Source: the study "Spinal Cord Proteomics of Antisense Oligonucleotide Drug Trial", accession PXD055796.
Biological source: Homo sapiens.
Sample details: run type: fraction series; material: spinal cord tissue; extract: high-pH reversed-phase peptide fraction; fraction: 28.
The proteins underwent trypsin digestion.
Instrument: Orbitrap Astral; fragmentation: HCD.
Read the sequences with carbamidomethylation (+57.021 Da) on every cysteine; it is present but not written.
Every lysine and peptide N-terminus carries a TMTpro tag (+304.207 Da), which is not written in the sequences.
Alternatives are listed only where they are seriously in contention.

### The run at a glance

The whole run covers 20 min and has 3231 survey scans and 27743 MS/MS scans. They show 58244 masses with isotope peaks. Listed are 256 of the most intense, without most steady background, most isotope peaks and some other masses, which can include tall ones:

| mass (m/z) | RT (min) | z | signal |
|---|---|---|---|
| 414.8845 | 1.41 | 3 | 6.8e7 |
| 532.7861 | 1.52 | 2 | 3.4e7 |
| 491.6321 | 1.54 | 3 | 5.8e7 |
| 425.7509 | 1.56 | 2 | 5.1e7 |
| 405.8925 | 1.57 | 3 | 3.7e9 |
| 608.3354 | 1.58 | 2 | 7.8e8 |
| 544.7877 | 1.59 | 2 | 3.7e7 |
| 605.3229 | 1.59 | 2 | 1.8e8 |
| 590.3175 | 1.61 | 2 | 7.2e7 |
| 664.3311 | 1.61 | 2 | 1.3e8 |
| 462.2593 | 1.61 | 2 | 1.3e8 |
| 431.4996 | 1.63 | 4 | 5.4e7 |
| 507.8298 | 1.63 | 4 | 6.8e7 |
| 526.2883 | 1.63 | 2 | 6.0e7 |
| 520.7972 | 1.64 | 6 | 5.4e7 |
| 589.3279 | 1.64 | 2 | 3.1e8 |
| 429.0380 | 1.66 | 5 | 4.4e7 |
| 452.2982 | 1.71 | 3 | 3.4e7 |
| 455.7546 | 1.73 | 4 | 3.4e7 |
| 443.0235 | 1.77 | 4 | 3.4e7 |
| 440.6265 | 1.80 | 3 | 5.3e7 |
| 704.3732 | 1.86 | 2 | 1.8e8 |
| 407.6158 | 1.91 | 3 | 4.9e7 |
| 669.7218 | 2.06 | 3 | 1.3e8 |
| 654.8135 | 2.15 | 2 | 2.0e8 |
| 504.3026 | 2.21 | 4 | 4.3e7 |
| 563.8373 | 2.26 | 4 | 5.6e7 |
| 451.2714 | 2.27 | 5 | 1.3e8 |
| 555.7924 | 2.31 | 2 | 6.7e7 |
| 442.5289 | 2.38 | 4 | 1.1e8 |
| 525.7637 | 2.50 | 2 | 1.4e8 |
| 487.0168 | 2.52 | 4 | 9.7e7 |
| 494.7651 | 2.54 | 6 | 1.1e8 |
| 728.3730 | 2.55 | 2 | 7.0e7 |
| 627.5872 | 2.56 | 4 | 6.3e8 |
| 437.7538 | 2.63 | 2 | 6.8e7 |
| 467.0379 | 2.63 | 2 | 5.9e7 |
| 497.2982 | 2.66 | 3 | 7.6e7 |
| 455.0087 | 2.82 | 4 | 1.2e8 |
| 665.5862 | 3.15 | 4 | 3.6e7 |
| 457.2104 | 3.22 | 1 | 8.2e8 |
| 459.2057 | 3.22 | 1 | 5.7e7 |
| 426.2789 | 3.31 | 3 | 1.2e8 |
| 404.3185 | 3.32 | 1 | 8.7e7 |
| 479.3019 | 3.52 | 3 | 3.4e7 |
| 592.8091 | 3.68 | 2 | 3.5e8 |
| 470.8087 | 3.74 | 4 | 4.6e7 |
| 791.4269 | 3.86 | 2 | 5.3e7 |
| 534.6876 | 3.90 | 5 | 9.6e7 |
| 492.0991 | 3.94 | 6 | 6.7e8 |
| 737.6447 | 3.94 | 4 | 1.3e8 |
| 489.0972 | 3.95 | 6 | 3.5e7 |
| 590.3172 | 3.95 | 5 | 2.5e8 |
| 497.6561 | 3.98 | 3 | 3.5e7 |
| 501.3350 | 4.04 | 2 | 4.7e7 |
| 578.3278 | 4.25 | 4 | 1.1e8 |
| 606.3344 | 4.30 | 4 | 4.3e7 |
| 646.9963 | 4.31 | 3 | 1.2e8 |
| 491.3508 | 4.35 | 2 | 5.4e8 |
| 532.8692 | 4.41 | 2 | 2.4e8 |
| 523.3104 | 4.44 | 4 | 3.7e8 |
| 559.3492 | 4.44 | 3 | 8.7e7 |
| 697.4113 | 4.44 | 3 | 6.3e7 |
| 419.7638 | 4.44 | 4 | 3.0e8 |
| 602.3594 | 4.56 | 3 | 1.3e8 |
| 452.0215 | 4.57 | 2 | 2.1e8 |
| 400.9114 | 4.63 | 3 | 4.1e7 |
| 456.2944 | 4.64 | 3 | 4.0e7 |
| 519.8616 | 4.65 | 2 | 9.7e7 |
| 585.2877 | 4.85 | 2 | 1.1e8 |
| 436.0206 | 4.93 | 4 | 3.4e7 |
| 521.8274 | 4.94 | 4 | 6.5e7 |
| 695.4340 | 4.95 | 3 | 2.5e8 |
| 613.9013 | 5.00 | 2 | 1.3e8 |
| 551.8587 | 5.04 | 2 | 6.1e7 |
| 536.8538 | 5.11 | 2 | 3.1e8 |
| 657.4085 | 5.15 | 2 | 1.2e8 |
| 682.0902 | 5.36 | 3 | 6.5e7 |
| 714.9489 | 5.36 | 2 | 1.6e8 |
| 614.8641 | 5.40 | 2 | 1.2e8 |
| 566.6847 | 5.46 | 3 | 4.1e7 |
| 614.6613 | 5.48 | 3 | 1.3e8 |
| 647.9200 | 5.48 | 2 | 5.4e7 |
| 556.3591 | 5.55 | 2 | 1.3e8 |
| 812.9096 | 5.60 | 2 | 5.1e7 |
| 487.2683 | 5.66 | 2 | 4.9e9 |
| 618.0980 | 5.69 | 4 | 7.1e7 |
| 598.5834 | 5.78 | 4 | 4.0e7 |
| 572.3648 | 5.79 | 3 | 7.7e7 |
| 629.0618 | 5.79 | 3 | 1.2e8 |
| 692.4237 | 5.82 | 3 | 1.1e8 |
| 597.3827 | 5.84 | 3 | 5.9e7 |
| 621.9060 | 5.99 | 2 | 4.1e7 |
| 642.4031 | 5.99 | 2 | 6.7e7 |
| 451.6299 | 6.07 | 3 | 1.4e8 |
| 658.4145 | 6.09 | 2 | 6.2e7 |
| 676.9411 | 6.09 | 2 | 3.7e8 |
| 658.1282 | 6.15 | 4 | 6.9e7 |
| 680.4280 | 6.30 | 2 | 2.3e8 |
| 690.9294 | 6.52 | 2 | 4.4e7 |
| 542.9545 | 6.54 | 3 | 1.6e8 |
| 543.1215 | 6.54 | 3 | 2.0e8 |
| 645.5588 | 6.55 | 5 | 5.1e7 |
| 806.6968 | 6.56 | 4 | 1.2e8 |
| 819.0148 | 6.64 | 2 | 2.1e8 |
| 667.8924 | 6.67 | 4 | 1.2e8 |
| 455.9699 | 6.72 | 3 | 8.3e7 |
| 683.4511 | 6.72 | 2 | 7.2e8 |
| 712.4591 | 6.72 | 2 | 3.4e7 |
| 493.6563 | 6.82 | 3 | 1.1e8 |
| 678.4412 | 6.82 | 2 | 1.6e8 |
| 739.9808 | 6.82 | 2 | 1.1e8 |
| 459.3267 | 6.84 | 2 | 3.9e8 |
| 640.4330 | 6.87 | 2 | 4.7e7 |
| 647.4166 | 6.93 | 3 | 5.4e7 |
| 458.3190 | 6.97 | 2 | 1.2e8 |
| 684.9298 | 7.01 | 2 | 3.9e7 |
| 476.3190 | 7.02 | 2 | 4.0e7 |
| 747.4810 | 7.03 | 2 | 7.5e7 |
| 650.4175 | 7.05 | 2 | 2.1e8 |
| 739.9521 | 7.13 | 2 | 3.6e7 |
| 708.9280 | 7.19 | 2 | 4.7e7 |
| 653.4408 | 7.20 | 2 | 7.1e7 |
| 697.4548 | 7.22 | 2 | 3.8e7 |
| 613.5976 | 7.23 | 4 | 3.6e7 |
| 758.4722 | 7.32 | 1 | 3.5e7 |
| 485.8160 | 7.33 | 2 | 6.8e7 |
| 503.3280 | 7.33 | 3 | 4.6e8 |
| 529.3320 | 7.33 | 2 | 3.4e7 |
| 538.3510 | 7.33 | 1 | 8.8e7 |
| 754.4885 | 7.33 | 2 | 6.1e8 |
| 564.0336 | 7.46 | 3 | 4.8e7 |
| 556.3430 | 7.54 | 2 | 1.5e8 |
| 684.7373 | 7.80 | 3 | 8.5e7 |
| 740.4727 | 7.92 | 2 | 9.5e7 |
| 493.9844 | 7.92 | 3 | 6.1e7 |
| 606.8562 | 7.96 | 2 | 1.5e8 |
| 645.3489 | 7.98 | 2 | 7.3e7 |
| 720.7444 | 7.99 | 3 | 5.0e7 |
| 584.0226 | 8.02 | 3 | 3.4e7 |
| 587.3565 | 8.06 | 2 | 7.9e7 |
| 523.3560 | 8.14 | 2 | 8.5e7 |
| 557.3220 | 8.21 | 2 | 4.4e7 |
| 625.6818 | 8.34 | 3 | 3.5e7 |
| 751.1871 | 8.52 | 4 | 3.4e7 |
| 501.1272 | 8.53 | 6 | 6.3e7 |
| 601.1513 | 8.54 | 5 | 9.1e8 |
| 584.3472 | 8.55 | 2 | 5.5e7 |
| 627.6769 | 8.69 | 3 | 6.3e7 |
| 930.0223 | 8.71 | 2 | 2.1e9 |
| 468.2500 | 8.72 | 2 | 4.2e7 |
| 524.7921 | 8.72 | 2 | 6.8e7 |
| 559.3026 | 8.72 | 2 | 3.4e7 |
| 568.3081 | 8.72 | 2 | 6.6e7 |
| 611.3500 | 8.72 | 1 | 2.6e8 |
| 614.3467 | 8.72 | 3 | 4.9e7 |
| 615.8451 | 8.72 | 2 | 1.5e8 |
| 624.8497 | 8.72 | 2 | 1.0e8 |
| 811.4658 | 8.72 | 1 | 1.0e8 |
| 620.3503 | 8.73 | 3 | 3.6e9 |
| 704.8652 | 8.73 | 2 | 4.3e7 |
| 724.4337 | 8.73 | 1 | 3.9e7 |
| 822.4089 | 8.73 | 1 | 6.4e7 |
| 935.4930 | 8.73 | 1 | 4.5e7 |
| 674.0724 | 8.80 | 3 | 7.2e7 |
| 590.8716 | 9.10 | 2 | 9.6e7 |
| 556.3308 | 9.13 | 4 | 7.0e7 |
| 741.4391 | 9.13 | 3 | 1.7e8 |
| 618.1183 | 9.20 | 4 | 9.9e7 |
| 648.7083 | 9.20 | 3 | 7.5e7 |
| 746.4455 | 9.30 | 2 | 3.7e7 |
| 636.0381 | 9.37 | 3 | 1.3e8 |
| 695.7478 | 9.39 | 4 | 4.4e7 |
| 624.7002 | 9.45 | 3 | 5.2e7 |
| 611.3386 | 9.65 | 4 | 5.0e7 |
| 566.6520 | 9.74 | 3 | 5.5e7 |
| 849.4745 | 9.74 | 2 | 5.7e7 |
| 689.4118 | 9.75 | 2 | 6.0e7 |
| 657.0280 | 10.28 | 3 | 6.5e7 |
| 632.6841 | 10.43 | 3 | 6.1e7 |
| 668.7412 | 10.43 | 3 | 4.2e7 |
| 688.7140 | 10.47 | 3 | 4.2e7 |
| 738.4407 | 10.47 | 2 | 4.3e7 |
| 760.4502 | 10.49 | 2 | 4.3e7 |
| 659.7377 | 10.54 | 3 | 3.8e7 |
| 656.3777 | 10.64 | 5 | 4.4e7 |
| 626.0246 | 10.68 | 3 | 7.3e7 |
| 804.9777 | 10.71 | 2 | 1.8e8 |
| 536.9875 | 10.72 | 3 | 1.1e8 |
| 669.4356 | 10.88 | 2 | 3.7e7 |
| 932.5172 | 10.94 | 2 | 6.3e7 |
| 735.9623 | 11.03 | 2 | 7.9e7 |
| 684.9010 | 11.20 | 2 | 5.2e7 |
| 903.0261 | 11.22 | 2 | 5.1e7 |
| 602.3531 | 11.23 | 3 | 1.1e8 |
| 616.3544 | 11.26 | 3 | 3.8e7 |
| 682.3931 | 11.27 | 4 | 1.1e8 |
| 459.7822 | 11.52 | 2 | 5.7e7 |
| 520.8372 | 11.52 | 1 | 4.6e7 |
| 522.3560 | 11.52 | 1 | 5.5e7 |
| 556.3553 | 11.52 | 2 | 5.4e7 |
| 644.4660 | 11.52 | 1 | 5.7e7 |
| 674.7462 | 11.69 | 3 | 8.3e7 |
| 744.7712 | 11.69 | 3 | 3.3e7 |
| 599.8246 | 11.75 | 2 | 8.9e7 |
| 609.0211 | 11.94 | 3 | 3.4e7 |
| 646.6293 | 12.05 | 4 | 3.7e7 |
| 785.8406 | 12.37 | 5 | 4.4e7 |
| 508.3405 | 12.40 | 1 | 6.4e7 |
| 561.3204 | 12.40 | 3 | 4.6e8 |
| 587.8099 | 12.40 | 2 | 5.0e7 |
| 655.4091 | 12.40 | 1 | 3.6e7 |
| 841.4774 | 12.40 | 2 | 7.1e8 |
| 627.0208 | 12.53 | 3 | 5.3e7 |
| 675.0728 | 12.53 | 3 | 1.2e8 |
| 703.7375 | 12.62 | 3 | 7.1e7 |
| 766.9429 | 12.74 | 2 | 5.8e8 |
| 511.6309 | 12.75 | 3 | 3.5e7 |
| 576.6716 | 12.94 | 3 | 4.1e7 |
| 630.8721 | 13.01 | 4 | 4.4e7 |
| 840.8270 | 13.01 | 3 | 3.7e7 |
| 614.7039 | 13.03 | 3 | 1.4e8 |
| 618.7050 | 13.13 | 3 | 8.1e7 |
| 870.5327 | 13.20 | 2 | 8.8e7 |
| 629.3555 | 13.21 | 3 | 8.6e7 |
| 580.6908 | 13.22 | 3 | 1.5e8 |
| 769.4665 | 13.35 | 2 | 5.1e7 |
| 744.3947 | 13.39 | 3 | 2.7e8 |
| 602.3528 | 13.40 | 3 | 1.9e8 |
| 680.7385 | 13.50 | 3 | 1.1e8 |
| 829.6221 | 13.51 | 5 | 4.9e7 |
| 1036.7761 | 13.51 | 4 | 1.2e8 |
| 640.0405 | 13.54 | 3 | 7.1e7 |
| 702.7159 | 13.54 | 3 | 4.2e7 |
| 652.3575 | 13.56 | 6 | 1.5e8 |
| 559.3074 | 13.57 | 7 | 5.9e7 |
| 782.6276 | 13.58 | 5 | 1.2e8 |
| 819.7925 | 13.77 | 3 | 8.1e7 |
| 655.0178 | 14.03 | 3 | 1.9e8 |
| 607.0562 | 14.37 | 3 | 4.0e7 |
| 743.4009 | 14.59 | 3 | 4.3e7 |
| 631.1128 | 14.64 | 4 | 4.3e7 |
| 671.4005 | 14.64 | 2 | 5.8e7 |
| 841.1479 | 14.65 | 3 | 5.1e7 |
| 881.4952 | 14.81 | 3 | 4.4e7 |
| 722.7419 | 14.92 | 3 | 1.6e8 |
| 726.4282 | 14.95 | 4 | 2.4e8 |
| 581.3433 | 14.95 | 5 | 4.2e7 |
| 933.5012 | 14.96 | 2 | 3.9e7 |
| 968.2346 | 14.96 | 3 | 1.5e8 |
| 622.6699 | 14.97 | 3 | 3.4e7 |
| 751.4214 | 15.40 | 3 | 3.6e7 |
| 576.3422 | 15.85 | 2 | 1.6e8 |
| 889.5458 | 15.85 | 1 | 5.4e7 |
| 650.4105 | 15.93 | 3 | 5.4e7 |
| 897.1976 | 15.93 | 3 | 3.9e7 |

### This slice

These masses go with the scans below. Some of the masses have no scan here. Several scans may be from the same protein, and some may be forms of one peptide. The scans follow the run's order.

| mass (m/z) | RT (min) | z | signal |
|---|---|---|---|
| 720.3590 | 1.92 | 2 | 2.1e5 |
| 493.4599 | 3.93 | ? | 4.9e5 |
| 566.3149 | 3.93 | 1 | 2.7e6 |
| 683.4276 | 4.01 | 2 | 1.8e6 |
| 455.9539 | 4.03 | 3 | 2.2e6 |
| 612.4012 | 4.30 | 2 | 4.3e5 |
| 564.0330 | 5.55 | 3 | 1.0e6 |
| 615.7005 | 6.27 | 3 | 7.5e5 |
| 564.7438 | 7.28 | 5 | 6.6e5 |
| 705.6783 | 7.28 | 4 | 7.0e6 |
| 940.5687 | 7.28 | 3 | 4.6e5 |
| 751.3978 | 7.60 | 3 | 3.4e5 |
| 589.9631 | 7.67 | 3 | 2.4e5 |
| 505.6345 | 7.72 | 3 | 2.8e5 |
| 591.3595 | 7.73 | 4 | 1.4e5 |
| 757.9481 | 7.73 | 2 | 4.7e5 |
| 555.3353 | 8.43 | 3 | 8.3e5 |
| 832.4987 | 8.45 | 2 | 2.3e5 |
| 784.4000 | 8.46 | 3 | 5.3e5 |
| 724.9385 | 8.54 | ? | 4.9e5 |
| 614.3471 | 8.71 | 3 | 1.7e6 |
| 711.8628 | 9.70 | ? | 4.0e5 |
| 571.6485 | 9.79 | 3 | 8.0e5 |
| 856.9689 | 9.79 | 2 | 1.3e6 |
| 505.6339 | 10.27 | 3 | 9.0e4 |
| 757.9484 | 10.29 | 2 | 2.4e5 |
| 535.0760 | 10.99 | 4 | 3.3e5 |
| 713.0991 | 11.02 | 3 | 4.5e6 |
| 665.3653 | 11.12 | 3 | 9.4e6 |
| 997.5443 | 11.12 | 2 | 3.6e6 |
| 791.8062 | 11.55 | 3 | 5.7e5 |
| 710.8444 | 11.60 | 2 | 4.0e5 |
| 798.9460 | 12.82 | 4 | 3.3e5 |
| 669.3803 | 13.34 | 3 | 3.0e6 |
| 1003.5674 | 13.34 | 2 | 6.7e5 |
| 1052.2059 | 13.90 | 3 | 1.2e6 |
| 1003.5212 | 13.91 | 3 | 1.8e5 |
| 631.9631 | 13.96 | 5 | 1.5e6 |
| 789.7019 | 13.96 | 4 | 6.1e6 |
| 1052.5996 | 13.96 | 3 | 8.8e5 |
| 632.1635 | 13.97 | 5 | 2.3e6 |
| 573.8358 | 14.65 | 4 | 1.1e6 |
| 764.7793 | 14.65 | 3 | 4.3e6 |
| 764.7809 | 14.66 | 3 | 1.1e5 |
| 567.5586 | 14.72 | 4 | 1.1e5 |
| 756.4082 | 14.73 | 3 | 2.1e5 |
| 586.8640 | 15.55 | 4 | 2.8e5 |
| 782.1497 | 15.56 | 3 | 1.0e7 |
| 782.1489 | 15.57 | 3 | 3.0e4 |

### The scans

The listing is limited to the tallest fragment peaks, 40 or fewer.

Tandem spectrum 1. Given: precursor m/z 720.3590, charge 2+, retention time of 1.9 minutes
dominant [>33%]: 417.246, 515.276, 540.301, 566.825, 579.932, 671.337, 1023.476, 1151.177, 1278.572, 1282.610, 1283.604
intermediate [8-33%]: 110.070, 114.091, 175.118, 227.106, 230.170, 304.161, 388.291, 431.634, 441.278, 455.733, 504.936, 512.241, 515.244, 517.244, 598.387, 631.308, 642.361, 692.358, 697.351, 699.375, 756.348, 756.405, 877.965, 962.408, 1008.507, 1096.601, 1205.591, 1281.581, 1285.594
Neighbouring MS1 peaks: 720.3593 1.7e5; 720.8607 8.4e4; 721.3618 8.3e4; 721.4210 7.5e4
Top hit: MSEQQDLER
Conf.: 90%
From: Proteasome adapter and scaffold protein ECM29 (ECPAS, Q5VYK3)
Peak annotations:
  417.246 y3
  1023.476 b6
  175.118 y1
  304.161 y2
  515.244 y4-NH3

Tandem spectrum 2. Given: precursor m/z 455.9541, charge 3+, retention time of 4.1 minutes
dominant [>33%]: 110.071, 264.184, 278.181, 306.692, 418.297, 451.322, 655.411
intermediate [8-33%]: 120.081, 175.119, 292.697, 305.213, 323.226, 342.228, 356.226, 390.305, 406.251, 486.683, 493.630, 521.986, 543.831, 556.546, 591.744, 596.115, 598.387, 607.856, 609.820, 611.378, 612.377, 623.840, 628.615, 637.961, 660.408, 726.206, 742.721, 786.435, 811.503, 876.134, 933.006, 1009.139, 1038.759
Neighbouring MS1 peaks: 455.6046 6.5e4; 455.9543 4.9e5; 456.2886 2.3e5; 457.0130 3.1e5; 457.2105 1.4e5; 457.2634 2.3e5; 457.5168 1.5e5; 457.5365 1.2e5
Top hit: IHGVGFK
Conf.: 99%
From: Large ribosomal subunit protein eL31 (RPL31, P62899)
Peak annotations:
  306.692 b3^2
  418.297 b1
  110.071 H immonium
  278.181 b2^2
  655.411 y3
  451.322 y1
  390.305 a1
  305.213 whole tag
  598.387 y2
  120.081 F immonium
  612.377 b3
  356.226 b4^2
  811.503 y5
  406.251 y5^2

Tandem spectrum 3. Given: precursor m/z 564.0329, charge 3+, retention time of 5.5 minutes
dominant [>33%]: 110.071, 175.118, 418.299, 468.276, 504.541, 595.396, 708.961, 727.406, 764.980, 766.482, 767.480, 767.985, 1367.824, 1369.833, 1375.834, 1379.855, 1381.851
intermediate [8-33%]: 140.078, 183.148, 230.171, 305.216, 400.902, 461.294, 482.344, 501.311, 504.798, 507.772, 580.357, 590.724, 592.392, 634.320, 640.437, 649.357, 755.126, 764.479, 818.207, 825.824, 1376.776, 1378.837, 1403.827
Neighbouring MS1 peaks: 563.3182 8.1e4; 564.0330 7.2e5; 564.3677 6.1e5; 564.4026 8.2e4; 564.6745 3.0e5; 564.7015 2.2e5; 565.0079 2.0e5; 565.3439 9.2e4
Top hit: LIKPEVQVR
Conf.: 99%
From: Proteasome adapter and scaffold protein ECM29 (ECPAS, Q5VYK3)
Peak annotations:
  708.961 b7^2
  175.118 y1
  727.406 y6
  418.299 b1
  595.396 b5^2
  501.311 y4
  305.216 whole tag
  482.344 b3^2
  580.357 y7^2

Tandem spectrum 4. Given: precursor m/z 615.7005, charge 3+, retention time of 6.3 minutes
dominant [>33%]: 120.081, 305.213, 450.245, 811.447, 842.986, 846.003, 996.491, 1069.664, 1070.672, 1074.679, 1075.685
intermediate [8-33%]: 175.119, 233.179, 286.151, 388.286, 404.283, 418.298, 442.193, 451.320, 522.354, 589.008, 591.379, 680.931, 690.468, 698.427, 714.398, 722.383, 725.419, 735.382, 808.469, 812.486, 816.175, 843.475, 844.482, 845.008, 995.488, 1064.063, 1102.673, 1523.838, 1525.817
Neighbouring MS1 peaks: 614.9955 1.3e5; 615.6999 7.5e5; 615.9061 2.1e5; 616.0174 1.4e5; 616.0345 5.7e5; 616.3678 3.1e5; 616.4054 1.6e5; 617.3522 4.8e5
Top hit: LKPYAVDFQR
Conf.: 99%
From: 1,4-alpha-glucan-branching enzyme (GBE1, Q04446)
Peak annotations:
  450.245 y3
  120.081 F immonium
  305.213 whole tag
  714.398 y9^2
  995.488 y8
  175.119 y1
  418.298 b1
  735.382 y6
  591.379 b5^2
  286.151 y2-NH3
  698.427 b7^2

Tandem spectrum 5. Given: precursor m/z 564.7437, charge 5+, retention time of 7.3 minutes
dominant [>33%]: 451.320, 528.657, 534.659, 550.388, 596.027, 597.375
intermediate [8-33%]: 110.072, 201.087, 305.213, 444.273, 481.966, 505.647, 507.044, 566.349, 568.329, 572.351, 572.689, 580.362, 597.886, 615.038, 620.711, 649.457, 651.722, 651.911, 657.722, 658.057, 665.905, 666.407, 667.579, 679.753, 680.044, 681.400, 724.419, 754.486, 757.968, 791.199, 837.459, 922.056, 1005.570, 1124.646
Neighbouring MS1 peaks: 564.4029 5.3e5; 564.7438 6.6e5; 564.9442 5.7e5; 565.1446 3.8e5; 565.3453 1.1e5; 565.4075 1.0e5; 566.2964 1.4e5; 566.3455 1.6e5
Top hit: KGNTALHIASLAGQAEVVK
Conf.: 99%
From: Ankyrin-2 (ANK2, Q01484) (or a close relative)
Peak annotations:
  550.388 y2
  451.320 y1
  597.375 b6^2
  534.659 b10^3
  596.027 b12^3
  481.966 b8^3
  658.057 b14^3 isotope
  724.419 b16^3
  615.038 b13^3
  444.273 b7^3
  505.647 b9^3
  657.722 b14^3
  110.072 H immonium
  757.968 b9^2
  572.689 b11^3 isotope
  201.087 int AE
  681.400 b15^3
  666.407 b7^2 isotope
  649.457 y3
  572.351 b11^3
  922.056 b13^2
  665.905 b7^2
  305.213 whole tag

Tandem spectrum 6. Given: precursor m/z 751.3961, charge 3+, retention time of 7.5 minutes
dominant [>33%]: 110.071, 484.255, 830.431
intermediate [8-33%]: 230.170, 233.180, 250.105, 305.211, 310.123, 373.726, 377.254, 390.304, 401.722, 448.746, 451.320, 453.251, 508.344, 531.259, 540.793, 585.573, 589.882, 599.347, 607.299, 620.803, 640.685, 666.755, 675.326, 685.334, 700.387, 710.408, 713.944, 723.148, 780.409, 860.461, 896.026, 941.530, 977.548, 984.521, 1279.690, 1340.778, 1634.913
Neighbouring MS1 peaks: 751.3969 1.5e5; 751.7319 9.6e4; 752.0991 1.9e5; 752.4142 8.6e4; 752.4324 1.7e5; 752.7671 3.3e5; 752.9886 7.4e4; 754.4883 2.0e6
Top hit: FNYTHICAGASAFGK
Conf.: 99%
From: Electron transfer flavoprotein subunit alpha, mitochondrial (ETFA, P13804)
Peak annotations:
  110.071 H immonium
  830.431 b4
  484.255 b5^2
  540.793 b6^2
  451.320 y1
  620.803 b7^2
  508.344 y2
  941.530 y7

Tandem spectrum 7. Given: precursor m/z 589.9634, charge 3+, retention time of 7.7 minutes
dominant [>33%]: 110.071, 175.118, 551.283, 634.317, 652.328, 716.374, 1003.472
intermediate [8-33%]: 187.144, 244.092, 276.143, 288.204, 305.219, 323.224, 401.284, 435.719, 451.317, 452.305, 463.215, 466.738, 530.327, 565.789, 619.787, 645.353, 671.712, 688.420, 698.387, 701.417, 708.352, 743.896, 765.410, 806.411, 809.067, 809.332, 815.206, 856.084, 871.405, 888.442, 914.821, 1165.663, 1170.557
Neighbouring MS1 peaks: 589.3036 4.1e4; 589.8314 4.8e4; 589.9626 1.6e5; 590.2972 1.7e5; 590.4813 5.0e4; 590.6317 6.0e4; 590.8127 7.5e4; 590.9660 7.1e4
Top hit: MDTIDQDDELIR
Conf.: 99%
From: Ubiquitin carboxyl-terminal hydrolase 9X (USP9X, Q93008)
Peak annotations:
  652.328 b3
  551.283 b2
  175.118 y1
  634.317 b3-H2O
  1003.472 y8
  530.327 y4
  645.353 y5
  401.284 y3
  288.204 y2
  888.442 y7
  765.410 b4
  244.092 int DQ
  871.405 y7-NH3
  435.719 y7-H2O^2

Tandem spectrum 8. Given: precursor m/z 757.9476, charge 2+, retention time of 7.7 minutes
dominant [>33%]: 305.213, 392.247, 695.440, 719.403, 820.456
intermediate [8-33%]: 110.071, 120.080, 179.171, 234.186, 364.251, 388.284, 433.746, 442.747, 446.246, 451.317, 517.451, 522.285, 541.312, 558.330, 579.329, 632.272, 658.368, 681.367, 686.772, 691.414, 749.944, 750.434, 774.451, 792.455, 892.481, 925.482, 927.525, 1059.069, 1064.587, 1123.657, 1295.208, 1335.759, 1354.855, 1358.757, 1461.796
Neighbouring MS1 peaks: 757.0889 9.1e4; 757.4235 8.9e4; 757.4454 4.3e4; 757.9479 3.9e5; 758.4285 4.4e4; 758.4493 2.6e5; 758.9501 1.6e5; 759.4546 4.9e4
Top hit: SPVMTPFK
Conf.: 95%
From: Isoform 3 of LIM and calponin homology domains-containing protein 1 (LIMCH1, Q9UPQ0-3) (or a close relative)
Peak annotations:
  695.440 y3
  392.247 b1
  305.213 whole tag
  820.456 b5
  719.403 b4
  451.317 y1
  364.251 a1
  1123.657 y7
  927.525 y5
  120.080 F immonium
  1064.587 b7
  691.414 a4
  792.455 a5

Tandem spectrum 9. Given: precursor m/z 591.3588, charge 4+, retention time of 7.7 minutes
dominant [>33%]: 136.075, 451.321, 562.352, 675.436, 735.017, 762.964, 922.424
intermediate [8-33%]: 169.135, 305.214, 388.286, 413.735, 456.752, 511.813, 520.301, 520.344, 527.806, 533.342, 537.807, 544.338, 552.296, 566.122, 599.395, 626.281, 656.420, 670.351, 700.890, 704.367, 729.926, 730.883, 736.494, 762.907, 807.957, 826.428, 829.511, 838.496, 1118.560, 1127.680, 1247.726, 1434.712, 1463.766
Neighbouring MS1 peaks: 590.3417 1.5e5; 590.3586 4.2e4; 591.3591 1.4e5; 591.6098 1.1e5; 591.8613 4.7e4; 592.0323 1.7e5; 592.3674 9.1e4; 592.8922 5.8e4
Top hit: GISIYPETLSNKK
Conf.: 90%
From: Synaptotagmin-11 (SYT11, Q9BT88)
Peak annotations:
  136.075 Y immonium
  675.436 b4
  562.352 b3
  762.964 y8^2
  451.321 y1
  305.214 whole tag
  544.338 b3-H2O
  838.496 b5
  599.395 y5^2

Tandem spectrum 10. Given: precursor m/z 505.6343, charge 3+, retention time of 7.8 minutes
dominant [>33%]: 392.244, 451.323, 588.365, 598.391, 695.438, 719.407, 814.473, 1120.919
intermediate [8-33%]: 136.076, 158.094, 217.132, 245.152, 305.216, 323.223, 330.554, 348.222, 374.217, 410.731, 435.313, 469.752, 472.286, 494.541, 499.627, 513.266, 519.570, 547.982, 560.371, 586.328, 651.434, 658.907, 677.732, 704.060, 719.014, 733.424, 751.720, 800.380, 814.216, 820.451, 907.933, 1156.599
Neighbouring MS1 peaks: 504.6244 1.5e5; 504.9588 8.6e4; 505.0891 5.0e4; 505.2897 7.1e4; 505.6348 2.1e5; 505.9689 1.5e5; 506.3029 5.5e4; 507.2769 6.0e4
The same neutral mass as scan 8, in a different charge state and at about the same time. Recurring here: that scan's b1, b4, b5, y1 and y3.
Top hit: SPVMTPFK
Conf.: 99%
From: Isoform 3 of LIM and calponin homology domains-containing protein 1 (LIMCH1, Q9UPQ0-3) (or a close relative)
Peak annotations:
  588.365 b3
  695.438 y3
  392.244 b1
  451.323 y1
  598.391 y2
  719.407 b4
  499.627 p-H2O^3
  820.451 b5
  560.371 a3
  348.222 y3^2

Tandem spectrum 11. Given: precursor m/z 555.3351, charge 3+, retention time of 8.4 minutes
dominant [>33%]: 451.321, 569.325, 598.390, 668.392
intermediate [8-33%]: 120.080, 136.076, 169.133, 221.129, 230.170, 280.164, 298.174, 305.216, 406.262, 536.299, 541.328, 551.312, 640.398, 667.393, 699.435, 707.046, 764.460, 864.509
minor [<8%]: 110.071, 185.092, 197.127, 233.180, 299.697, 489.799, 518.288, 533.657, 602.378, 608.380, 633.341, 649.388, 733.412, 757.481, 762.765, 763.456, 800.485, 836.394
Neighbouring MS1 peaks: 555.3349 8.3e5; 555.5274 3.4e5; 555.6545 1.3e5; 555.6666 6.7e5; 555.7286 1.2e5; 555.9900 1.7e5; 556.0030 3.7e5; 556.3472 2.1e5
Top hit: TYVPVTTFK
Conf.: 99%
From: Large ribosomal subunit protein eL31 (RPL31, P62899)
Peak annotations:
  668.392 b3
  451.321 y1
  569.325 b2
  598.390 y2
  136.076 Y immonium
  640.398 a3
  864.509 b5
  406.262 b1
  169.133 int VP-CO
  280.164 int PVT-H2O
  699.435 y3
  120.080 F immonium
  541.328 a2
  305.216 whole tag
  298.174 int PVT
  551.312 b2-H2O
  489.799 y6-H2O^2
  299.697 y2^2
  197.127 int VP
  800.485 y4

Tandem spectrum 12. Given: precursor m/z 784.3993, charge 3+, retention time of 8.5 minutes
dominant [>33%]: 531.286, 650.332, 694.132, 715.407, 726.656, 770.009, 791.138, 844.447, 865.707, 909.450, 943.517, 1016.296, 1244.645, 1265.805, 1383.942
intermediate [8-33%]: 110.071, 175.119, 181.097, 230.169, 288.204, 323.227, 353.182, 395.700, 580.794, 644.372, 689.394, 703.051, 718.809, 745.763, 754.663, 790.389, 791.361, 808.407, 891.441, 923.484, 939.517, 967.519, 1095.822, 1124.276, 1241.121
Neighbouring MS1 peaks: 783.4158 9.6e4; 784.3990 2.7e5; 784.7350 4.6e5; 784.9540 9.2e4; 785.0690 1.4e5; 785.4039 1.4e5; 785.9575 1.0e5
Top hit: ESEASTPTATEVEALGGELR
Conf.: 99%
From: FERM domain-containing protein 5 (FRMD5, Q7Z6J6)
Peak annotations:
  844.447 y8
  943.517 y9
  909.450 b6
  650.332 b3
  531.286 y5
  715.407 y7
  1244.645 y12
  891.441 b6-H2O
  790.389 b5-H2O
  288.204 y2
  808.407 b5
  644.372 y6
  175.119 y1

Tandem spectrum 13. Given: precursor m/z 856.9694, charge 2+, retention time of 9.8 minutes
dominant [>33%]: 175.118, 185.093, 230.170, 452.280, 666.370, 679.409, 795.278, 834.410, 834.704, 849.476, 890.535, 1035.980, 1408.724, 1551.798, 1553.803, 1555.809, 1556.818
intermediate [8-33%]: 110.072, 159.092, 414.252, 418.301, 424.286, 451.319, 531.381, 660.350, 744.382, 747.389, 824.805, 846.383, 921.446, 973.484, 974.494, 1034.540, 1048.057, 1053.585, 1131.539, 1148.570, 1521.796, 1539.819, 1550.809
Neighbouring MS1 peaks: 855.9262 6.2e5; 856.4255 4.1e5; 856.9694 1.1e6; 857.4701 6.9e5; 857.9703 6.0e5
Top hit: FLNLSSSPSMAVR
Conf.: 99%
From: MMS19 nucleotide excision repair protein homolog (MMS19, Q96T76)
Peak annotations:
  452.280 b1
  175.118 y1
  679.409 b3
  834.410 y8
  660.350 y6
  1034.540 y10
  424.286 a1
  921.446 y9
  1131.539 y11-NH3
  1148.570 y11
  1053.585 b7
  1521.796 b12-NH3
  747.389 y7

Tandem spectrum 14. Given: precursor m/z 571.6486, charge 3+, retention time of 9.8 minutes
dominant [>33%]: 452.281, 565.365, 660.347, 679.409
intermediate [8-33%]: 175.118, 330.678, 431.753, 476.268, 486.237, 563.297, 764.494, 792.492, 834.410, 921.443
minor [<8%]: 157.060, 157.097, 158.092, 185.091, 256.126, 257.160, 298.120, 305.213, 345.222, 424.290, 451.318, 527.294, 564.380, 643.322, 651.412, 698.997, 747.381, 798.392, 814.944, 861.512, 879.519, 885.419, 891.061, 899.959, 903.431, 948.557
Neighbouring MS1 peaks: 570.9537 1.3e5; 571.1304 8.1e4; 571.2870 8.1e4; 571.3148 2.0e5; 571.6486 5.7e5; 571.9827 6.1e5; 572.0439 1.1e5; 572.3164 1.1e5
The same neutral mass as scan 13, in a different charge state and at about the same time. Shared peaks include that scan's b1, b3, y1, y6, y7, y8 and y9.
Top hit: FLNLSSSPSMAVR
Conf.: 99%
From: MMS19 nucleotide excision repair protein homolog (MMS19, Q96T76)
Peak annotations:
  679.409 b3
  660.347 y6
  452.281 b1
  565.365 b2
  834.410 y8
  921.443 y9
  175.118 y1
  792.492 b4
  563.297 y5
  476.268 y4
  330.678 y6^2
  764.494 a4
  486.237 int PSMAV
  157.097 int SP-CO
  185.091 int SP
  651.412 a3
  424.290 a1
  305.213 whole tag
  158.092 y1-NH3
  257.160 y2-NH3
  861.512 b5-H2O
  345.222 y3
  747.381 y7
  879.519 b5
  903.431 y9-H2O
  643.322 y6-NH3

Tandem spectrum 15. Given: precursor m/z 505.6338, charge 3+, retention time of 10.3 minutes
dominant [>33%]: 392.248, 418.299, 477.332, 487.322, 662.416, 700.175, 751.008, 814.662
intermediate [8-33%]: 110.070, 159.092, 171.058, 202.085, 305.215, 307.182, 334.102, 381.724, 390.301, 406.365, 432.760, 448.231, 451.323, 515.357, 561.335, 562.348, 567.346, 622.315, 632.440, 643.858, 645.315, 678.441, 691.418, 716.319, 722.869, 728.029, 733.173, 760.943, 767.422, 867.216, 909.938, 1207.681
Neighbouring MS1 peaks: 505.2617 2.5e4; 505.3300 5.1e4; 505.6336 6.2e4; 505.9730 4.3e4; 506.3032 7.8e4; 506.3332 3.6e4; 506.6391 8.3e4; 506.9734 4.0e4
Top hit: LPFICEK
Conf.: 90%
From: Lymphocyte antigen 75 (LY75, O60449)
Peak annotations:
  662.416 b3
  418.299 b1
  451.323 y1
  562.348 y2-H2O
  305.215 whole tag
  515.357 b2
  390.301 a1

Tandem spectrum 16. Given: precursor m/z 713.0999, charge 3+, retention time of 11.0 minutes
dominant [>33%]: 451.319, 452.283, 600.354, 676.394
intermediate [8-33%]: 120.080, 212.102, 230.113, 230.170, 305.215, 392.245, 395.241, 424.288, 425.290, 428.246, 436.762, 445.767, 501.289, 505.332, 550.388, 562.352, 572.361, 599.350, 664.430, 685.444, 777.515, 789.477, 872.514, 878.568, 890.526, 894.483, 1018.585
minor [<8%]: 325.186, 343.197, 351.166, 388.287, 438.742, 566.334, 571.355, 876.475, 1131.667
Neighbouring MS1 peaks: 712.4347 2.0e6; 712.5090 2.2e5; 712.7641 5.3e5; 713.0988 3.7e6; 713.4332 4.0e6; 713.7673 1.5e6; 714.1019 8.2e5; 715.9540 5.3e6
Top hit: SIGNLTQLQTLNVK
Conf.: 99%
From: E3 ubiquitin-protein ligase LRSAM1 (LRSAM1, Q6UWE0)
Peak annotations:
  451.319 y1
  676.394 b4
  664.430 y3
  789.477 b5
  505.332 b2
  890.526 b6
  550.388 y2
  305.215 whole tag
  1018.585 b7
  392.245 b1
  428.246 int TLNV
  562.352 b3
  872.514 b6-H2O
  777.515 y4
  878.568 y5
  343.197 int LTQ
  325.186 int LTQ-H2O
  1131.667 b8

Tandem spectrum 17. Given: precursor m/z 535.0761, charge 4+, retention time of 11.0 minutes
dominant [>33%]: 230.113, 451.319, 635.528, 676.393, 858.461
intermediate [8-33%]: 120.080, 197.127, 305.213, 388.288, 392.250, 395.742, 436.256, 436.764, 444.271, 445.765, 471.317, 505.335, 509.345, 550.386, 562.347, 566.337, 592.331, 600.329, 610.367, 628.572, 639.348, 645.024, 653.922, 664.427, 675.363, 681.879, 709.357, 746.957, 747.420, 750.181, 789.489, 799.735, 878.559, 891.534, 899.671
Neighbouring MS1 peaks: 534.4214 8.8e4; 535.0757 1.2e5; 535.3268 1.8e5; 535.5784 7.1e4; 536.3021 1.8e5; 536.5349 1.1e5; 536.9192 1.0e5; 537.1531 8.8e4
Same neutral mass as scan 16, at another charge and at about the same time. Recurring here: that scan's b2, b3, b4, b5, y1, y2, y3 and y5.
Top hit: SIGNLTQLQTLNVK
Conf.: 99%
From: E3 ubiquitin-protein ligase LRSAM1 (LRSAM1, Q6UWE0)
Peak annotations:
  451.319 y1
  676.393 b4
  562.347 b3
  664.427 y3
  392.250 b1
  550.386 y2
  305.213 whole tag
  505.335 b2
  878.559 y5
  789.489 b5

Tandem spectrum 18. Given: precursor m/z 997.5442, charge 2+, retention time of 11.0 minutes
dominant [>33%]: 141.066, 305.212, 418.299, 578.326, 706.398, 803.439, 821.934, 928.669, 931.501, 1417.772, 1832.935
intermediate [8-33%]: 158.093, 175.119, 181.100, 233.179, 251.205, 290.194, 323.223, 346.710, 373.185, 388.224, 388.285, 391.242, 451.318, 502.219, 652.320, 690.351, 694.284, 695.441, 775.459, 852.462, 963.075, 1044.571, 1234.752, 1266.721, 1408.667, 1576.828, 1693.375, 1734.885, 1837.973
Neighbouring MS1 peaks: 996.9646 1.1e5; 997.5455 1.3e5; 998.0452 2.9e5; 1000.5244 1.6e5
Top hit: LCPQFLQLASANTAR
Conf.: 98%
From: STAM-binding protein (STAMBP, O95630)
Peak annotations:
  418.299 b1
  931.501 y9
  305.212 whole tag
  803.439 b4
  578.326 b2
  690.351 y7
  158.093 y1-NH3
  373.185 int PQF
  175.119 y1
  1044.571 y10

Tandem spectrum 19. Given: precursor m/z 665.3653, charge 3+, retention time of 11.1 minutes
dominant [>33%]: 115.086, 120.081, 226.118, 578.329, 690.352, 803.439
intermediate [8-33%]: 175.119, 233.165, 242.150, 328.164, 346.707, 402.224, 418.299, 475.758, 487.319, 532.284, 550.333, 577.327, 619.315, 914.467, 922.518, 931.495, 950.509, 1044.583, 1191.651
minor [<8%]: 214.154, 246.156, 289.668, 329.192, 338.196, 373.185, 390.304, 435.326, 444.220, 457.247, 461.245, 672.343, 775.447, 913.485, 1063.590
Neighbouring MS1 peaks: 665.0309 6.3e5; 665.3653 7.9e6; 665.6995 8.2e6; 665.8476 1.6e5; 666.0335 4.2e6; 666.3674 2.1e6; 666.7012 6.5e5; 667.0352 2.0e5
The same neutral mass as scan 18, in a different charge state and at about the same time. Recurring here: scan 18's b1, b2, b4, y1, y7, y9 and y10.
Top hit: LCPQFLQLASANTAR
Conf.: 99%
From: STAM-binding protein (STAMBP, O95630)
Peak annotations:
  578.329 b2
  803.439 b4
  120.081 F immonium
  690.352 y7
  226.118 int PQ
  619.315 y6
  418.299 b1
  931.495 y9
  950.509 b5
  402.224 y8^2
  175.119 y1
  1044.583 y10
  532.284 y5
  914.467 y9-NH3
  242.150 int LQ
  922.518 a5
  550.333 a2
  1191.651 b7
  775.447 a4
  461.245 y4
  1063.590 b6
  672.343 y7-H2O
  444.220 y4-NH3
  329.192 y3-H2O
  913.485 y9-H2O
  390.304 a1
  373.185 int PQF
  246.156 y2
  214.154 int LQ-CO
  457.247 y9-H2O^2

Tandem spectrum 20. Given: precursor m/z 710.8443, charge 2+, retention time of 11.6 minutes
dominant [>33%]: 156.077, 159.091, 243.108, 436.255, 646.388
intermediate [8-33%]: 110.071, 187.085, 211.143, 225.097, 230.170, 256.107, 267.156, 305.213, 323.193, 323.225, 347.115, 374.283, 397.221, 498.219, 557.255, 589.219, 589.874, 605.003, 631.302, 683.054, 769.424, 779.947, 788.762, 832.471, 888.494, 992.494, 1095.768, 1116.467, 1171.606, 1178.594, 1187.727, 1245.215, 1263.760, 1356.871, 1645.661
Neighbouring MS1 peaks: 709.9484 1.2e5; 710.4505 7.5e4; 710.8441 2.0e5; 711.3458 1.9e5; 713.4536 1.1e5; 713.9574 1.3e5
Top hit: MPLWCWSH
Conf.: 99%
From: Myotubularin-related protein 10 (MTMR10, Q9NXD2)
Peak annotations:
  156.077 y1
  436.255 b1
  646.388 b3
  159.091 W immonium
  243.108 y2
  347.115 int WC
  225.097 y2-H2O
  557.255 int PLWC
  305.213 whole tag
  110.071 H immonium
  832.471 b4
  211.143 int PL
  397.221 int PLW
  589.219 y4
  992.494 b5

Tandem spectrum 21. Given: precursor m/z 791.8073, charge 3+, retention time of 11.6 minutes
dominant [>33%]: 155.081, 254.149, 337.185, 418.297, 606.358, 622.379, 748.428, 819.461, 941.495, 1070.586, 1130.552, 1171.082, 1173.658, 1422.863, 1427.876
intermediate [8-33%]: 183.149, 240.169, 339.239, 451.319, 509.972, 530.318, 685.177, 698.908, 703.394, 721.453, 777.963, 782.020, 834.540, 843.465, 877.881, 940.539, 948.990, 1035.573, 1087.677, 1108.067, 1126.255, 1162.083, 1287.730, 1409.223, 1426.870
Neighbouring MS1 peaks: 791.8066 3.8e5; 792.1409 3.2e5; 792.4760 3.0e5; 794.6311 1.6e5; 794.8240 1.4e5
Top hit: AR[Deamidated]SQAPGISLPGVLVGNK
Conf.: 50%
Also possible: ARSQ[Deamidated]APGISLPGVLVGNK (confidence 40%)
These differ only in where the modification sits.
From: Intraflagellar transport protein 27 homolog (IFT27, Q9BW83)
Peak annotations (best match):
  819.461 b5
  622.379 y3
  748.428 b4
  254.149 int PGV
  1173.658 b9
  451.319 y1
  834.540 y5
  721.453 y4
  1087.677 y8

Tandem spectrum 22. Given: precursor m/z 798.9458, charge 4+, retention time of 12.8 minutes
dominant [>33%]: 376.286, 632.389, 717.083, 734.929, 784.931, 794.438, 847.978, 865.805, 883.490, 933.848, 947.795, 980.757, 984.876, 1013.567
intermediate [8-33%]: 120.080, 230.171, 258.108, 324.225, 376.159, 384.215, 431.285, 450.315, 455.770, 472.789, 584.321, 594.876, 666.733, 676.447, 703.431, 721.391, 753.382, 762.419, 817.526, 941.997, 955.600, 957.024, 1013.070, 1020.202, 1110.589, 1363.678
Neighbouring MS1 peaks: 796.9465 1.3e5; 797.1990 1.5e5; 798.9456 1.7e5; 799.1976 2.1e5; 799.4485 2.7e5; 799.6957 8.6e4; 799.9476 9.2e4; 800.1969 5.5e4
Top hit: TLKPGTMMPEAFLQEAQIM[Oxidation]K
Conf.: 90%
From: Tyrosine-protein kinase Yes (YES1, P07947)
Peak annotations:
  734.929 b8^2
  847.978 b10^2
  883.490 b11^2
  794.438 p-H2O^4
  1013.567 b13^2
  957.024 b12^2
  584.321 y7^2
  455.770 y5^2
  120.080 F immonium
  594.876 b6-H2O^2

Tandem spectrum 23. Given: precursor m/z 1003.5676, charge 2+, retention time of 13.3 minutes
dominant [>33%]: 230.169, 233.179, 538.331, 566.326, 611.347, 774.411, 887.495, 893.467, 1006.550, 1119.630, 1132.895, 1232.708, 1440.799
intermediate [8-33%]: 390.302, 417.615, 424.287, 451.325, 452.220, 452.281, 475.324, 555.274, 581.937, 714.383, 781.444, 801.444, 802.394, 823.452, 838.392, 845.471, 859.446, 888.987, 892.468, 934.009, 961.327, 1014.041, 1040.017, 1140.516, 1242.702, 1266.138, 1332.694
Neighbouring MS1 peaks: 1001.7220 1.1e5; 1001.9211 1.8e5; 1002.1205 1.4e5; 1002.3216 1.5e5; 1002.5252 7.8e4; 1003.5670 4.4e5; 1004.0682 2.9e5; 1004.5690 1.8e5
Top hit: FNPTELIIYCK
Conf.: 99%
From: Myotubularin-related protein 10 (MTMR10, Q9NXD2)
Peak annotations:
  1119.630 b7
  1006.550 b6
  774.411 y3
  887.495 y4
  566.326 b2
  1440.799 y9
  893.467 b5
  1232.708 b8
  538.331 a2
  611.347 y2
  452.281 b1
  424.287 a1
  451.325 y1
  1242.702 y7

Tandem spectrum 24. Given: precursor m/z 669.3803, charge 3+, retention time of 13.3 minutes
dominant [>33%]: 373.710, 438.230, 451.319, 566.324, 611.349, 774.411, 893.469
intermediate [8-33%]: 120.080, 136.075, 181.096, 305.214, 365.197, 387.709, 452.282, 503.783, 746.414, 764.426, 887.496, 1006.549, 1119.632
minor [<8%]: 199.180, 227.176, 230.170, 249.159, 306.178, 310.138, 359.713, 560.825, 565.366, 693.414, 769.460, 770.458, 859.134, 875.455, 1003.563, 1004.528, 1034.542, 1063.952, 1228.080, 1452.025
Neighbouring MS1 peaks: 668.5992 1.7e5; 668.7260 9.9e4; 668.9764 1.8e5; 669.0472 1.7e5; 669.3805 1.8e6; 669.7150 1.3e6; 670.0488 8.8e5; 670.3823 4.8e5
The same neutral mass as scan 23, in a different charge state and at about the same time. The peaks in common include scan 23's b2, b5, b6, b7, y1, y2, y3 and y4.
Top hit: FNPTELIIYCK
Conf.: 99%
From: Myotubularin-related protein 10 (MTMR10, Q9NXD2)
Peak annotations:
  893.469 b5
  566.324 b2
  611.349 y2
  774.411 y3
  451.319 y1
  1006.549 b6
  452.282 b1
  136.075 Y immonium
  887.496 y4
  764.426 b4
  746.414 b4-H2O
  1119.632 b7
  387.709 y3^2
  120.080 F immonium
  305.214 whole tag
  306.178 y2^2
  227.176 int LI
  199.180 int LI-CO
  1003.563 p^2
  875.455 b5-H2O

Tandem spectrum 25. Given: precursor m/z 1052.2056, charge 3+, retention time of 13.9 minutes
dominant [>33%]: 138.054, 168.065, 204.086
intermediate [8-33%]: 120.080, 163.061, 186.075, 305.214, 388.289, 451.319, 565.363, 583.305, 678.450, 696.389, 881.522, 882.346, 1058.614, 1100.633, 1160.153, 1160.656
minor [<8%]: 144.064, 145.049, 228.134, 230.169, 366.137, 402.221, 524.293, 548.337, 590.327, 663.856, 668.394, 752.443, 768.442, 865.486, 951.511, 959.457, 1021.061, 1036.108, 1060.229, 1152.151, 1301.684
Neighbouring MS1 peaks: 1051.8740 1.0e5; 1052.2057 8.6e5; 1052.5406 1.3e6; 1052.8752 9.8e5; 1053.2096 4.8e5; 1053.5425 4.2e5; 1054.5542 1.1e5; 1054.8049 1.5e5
Top hit: YDLPASINFILNK plus an N-glycan near 1038 Da; its composition is open
Conf.: 90%
From: Lysosomal acid lipase/cholesteryl ester hydrolase (LIPA, P38571)
Peak annotations:
  204.086 ox HexNAc
  138.054 ox HexNAc fragment
  168.065 ox HexNAc-2H2O
  696.389 b3
  1058.614 Y0^2
  583.305 b2
  186.075 ox HexNAc-H2O
  451.319 y1
  565.363 y2
  305.214 whole tag
  120.080 F immonium
  678.450 y3
  1160.153 Y1^2
  951.511 b6
  366.137 ox HexHexNAc
  668.394 a3
  144.064 ox HexNAc fragment
  548.337 y2-NH3
  228.134 int IN

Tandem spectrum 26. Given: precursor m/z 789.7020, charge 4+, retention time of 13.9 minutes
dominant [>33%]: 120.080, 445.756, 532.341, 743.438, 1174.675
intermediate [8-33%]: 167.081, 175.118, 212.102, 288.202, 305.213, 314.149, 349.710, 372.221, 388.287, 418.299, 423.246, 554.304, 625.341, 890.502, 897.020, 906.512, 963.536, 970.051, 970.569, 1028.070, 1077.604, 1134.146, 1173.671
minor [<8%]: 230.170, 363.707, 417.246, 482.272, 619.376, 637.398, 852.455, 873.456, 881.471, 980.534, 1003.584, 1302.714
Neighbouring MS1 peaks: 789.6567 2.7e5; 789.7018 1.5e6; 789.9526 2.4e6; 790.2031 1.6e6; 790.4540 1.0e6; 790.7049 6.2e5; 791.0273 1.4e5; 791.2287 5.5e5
Top hit: LNPNFLVDFGKEPLGPALAHELR
Conf.: 99%
From: Methanethiol oxidase (SELENBP1, Q13228)
Peak annotations:
  532.341 b2
  120.080 F immonium
  743.438 b4
  1174.675 y11 isotope
  1173.671 y11
  418.299 b1
  212.102 int NP
  890.502 b5
  963.536 y9
  288.202 y2
  906.512 y8
  970.051 y15^2
  305.213 whole tag
  554.304 y4
  625.341 y5
  175.118 y1
  619.376 int GKE
  637.398 int FGK
  482.272 y9^2
  1302.714 y12
  1003.584 b6
  417.246 y3

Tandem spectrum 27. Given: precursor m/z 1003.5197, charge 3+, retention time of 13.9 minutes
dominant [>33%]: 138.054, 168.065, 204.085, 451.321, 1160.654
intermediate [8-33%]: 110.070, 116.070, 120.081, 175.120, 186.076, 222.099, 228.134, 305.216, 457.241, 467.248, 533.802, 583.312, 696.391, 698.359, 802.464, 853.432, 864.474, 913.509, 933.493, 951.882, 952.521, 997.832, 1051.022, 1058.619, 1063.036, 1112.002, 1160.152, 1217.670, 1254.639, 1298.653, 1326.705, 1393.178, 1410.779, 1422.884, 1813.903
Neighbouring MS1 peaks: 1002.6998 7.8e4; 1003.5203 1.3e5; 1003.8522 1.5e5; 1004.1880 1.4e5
Top hit: YDLPASINFILN[Glycan:HexNAc2Hex3]K
Conf.: 90%
From: Lysosomal acid lipase/cholesteryl ester hydrolase (LIPA, P38571)
Peak annotations:
  138.054 ox HexNAc fragment
  204.085 ox HexNAc
  1160.654 Y1^2 isotope
  168.065 ox HexNAc-2H2O
  451.321 y1
  186.076 ox HexNAc-H2O
  696.391 b3
  583.312 b2
  1058.619 Y0^2
  1160.152 Y1^2
  305.216 whole tag
  864.474 b5
  933.493 b6-H2O
  120.081 F immonium
  228.134 int IN

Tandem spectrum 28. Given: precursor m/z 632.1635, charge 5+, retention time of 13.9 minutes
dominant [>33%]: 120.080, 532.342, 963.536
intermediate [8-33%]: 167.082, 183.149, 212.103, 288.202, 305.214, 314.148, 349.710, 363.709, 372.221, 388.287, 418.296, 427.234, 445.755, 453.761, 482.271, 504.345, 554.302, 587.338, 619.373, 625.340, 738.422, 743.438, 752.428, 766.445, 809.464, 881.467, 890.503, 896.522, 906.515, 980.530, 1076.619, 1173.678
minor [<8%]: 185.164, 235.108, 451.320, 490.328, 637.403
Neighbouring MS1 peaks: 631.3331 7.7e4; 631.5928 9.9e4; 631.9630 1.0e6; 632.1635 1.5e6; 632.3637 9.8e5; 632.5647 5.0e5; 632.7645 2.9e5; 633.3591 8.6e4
Top hit: LNPNFLVDFGKEPLGPALAHELR as its M+1 isotope
Conf.: 99%
From: Methanethiol oxidase (SELENBP1, Q13228)
Peak annotations:
  532.342 b2
  120.080 F immonium
  963.536 y9
  212.103 int NP
  906.515 y8
  743.438 b4
  1173.678 y11
  625.340 y5
  418.296 b1
  890.503 b5
  305.214 whole tag
  288.202 y2
  482.271 y9^2
  453.761 y8^2
  554.302 y4
  752.428 int DFGK
  766.445 int FGKE
  1076.619 y10
  619.373 int GKE
  809.464 y7
  896.522 y14^2
  504.345 a2
  738.422 y6
  587.338 y11^2
  490.328 int GK
  637.403 int FGK

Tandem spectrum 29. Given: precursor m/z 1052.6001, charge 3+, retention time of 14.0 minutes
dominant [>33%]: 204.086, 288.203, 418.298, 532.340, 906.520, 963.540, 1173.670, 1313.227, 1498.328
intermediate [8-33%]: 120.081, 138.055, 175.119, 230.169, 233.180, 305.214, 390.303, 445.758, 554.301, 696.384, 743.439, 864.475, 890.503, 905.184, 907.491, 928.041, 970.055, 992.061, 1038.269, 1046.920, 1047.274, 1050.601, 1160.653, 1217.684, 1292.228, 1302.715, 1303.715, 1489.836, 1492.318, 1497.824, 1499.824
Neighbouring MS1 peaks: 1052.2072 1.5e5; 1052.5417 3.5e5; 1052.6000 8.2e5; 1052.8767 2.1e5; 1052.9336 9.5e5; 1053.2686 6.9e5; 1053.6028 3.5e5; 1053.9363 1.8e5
The same neutral mass as scan 26, at another charge and at about the same time. The peaks in common include scan 26's y1, y2, y4, y8, y9, y11, y12 and y15^2.
Top hit: LNPNFLVDFGKEPLGPALAHELR
Conf.: 99%
From: Methanethiol oxidase (SELENBP1, Q13228)
Peak annotations:
  1173.670 y11
  532.340 b2
  418.298 b1
  906.520 y8
  288.203 y2
  963.540 y9
  390.303 a1
  890.503 b5
  992.061 b12^2
  743.439 b4
  1303.715 y21-H2O^2
  120.081 F immonium
  1217.684 b8
  175.119 y1
  970.055 y15^2
  554.301 y4
  305.214 whole tag
  1046.920 p-NH3^3
  1302.715 y12

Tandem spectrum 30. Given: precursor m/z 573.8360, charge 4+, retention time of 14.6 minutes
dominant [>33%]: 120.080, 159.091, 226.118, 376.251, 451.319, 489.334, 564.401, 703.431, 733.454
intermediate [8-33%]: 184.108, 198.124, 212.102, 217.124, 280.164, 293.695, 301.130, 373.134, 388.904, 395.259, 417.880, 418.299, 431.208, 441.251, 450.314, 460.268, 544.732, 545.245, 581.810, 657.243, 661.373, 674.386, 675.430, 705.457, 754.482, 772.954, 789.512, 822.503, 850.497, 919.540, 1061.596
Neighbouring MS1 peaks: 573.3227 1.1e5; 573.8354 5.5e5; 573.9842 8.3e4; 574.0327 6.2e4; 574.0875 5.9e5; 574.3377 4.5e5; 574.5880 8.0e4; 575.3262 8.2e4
Top hit: ALPFWNEEIVPQIK
Conf.: 99%
From: Phosphoglycerate mutase 1 (PGAM1, P18669) (or a close relative)
Peak annotations:
  489.334 b2
  733.454 b4
  451.319 y1
  564.401 y2
  159.091 W immonium
  226.118 int PQ
  120.080 F immonium
  376.251 b1
  789.512 y4
  373.134 int NEE
  395.259 y4^2
  675.430 y3-NH3
  919.540 b5
  705.457 a4
  301.130 int WN
  545.245 int PFWN
  198.124 int PQ-CO
  431.208 int PFW

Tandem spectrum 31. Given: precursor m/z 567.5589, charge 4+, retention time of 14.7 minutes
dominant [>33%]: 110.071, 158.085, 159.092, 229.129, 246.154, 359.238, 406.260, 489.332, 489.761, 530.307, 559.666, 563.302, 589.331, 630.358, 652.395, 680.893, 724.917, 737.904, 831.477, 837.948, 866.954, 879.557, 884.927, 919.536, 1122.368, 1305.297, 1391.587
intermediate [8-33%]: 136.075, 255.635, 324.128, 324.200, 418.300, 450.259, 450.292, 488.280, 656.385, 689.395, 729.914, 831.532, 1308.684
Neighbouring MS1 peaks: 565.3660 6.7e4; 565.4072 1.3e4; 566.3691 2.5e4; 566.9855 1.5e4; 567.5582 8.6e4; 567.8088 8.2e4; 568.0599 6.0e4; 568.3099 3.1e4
Top hit: LAYIADHLGFSWTELAR
Conf.: 90%
From: Ankyrin-2 (ANK2, Q01484)
Peak annotations:
  110.071 H immonium
  489.332 b2
  589.331 y5
  652.395 b3
  159.092 W immonium
  359.238 y3
  563.302 p-NH3^4
  229.129 y2-NH3
  737.904 b11-H2O^2
  246.154 y2
  324.128 int ADH
  136.075 Y immonium
  488.280 y4
  418.300 b1

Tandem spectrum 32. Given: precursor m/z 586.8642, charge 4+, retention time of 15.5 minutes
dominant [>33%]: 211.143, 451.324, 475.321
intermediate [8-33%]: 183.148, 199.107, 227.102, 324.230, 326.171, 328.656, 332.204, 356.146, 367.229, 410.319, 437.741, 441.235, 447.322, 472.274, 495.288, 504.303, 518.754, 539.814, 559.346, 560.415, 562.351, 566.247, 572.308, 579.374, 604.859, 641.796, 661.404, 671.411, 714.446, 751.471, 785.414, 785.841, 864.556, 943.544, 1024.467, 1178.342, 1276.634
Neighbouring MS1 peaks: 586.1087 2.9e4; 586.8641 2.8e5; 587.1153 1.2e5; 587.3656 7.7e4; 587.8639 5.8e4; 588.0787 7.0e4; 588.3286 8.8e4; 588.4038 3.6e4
Top hit: GLLPEELTPLILATQK
Conf.: 90%
From: Electron transfer flavoprotein subunit alpha, mitochondrial (ETFA, P13804)
Peak annotations:
  475.321 b2
  451.324 y1
  211.143 int LP
  227.102 int PE
  943.544 b6
  356.146 int PEE
  864.556 y5
  751.471 y4
  447.322 a2
  562.351 y2-NH3
  324.230 int LLP
  367.229 y4-H2O^2
  199.107 int TP
  441.235 int ELTP
  579.374 y2
  560.415 a3
  332.204 y3-NH3^2

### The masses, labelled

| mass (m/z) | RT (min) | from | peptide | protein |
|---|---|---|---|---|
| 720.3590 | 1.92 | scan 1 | MSEQQDLER | ECPAS |
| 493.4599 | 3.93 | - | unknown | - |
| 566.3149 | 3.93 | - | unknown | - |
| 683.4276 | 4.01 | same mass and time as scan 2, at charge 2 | IHGVGFK | RPL31 |
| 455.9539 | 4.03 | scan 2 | IHGVGFK | RPL31 |
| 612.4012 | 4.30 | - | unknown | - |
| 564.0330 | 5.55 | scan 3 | LIKPEVQVR | ECPAS |
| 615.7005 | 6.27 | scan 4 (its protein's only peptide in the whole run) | LKPYAVDFQR | GBE1 (rests on one peptide) |
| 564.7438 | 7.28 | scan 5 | KGNTALHIASLAGQAEVVK | ANK2 (or a close relative) |
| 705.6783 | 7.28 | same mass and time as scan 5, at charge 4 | KGNTALHIASLAGQAEVVK | ANK2 (or a close relative) |
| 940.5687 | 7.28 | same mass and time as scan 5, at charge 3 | KGNTALHIASLAGQAEVVK | ANK2 (or a close relative) |
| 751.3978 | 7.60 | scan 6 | FNYTHICAGASAFGK | ETFA |
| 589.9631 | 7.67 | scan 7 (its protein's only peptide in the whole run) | MDTIDQDDELIR | USP9X (rests on one peptide) |
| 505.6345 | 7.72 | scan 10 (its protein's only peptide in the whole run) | SPVMTPFK | LIMCH1 (or a close relative) (rests on one peptide) |
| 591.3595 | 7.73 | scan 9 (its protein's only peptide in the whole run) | GISIYPETLSNKK | SYT11 (rests on one peptide) |
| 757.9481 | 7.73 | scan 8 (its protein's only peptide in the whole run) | SPVMTPFK | LIMCH1 (or a close relative) (rests on one peptide) |
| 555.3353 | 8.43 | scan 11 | TYVPVTTFK | RPL31 |
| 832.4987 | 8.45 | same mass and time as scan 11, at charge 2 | TYVPVTTFK | RPL31 |
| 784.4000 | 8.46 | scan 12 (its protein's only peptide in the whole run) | ESEASTPTATEVEALGGELR | FRMD5 (rests on one peptide) |
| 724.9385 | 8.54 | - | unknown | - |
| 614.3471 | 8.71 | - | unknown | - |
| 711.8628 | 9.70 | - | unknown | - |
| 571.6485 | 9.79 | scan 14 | FLNLSSSPSMAVR | MMS19 |
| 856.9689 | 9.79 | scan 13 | FLNLSSSPSMAVR | MMS19 |
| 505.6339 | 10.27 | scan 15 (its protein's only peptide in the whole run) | LPFICEK | LY75 (rests on one peptide) |
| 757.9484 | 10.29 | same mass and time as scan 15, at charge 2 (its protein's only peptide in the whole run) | LPFICEK | LY75 (rests on one peptide) |
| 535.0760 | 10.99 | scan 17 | SIGNLTQLQTLNVK | LRSAM1 |
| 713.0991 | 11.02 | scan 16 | SIGNLTQLQTLNVK | LRSAM1 |
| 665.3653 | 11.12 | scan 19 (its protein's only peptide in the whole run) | LCPQFLQLASANTAR | STAMBP (rests on one peptide) |
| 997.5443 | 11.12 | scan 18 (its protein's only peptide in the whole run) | LCPQFLQLASANTAR | STAMBP (rests on one peptide) |
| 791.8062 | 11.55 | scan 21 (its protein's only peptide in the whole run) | AR[Deamidated]SQAPGISLPGVLVGNK (site uncertain) | IFT27 (rests on one peptide) |
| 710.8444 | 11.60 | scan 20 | MPLWCWSH | MTMR10 |
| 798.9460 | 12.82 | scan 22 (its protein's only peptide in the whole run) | TLKPGTMMPEAFLQEAQIM[Oxidation]K | YES1 (rests on one peptide) |
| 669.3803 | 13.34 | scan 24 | FNPTELIIYCK | MTMR10 |
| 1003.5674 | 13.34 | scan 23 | FNPTELIIYCK | MTMR10 |
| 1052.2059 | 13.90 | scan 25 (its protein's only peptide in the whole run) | YDLPASINFILNK plus an N-glycan near 1038 Da; its composition is open | LIPA (rests on one peptide) |
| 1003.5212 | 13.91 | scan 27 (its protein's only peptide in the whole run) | YDLPASINFILN[Glycan:HexNAc2Hex3]K | LIPA (rests on one peptide) |
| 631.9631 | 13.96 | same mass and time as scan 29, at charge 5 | LNPNFLVDFGKEPLGPALAHELR | SELENBP1 |
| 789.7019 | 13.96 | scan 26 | LNPNFLVDFGKEPLGPALAHELR | SELENBP1 |
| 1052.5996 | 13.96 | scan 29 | LNPNFLVDFGKEPLGPALAHELR | SELENBP1 |
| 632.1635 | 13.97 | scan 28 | LNPNFLVDFGKEPLGPALAHELR as its M+1 isotope | SELENBP1 |
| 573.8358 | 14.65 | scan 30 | ALPFWNEEIVPQIK | PGAM1 (or a close relative) |
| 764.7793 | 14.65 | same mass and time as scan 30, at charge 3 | ALPFWNEEIVPQIK | PGAM1 (or a close relative) |
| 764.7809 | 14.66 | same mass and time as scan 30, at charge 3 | ALPFWNEEIVPQIK | PGAM1 (or a close relative) |
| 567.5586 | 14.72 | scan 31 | LAYIADHLGFSWTELAR | ANK2 |
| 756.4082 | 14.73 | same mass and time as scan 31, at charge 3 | LAYIADHLGFSWTELAR | ANK2 |
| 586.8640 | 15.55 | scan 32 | GLLPEELTPLILATQK | ETFA |
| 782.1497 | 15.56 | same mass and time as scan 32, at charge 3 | GLLPEELTPLILATQK | ETFA |
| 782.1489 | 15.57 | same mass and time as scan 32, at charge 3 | GLLPEELTPLILATQK | ETFA |

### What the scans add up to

- Scans 1 and 3: 2 peptides of Proteasome adapter and scaffold protein ECM29 (ECPAS, Q5VYK3). These scans cover residues 489-497 and 771-779 of its 1845 residues.
- Scans 2 and 11: 2 peptides of Large ribosomal subunit protein eL31 (RPL31, P62899). These scans cover residues 33-39 and 107-115 of its 125 residues.
- Scans 5 and 31: 2 peptides of Ankyrin-2 (ANK2, Q01484). These scans cover residues 96-114 and 3573-3589 of its 3957 residues. 1 of the peptides could also come from a close relative.
- Scans 6 and 32: 2 peptides of Electron transfer flavoprotein subunit alpha, mitochondrial (ETFA, P13804). These scans cover residues 86-101 and 103-117 of its 333 residues.
- Scans 20, 23 and 24: 2 peptides of Myotubularin-related protein 10 (MTMR10, Q9NXD2). These scans cover residues 129-139 and 281-288 of its 777 residues.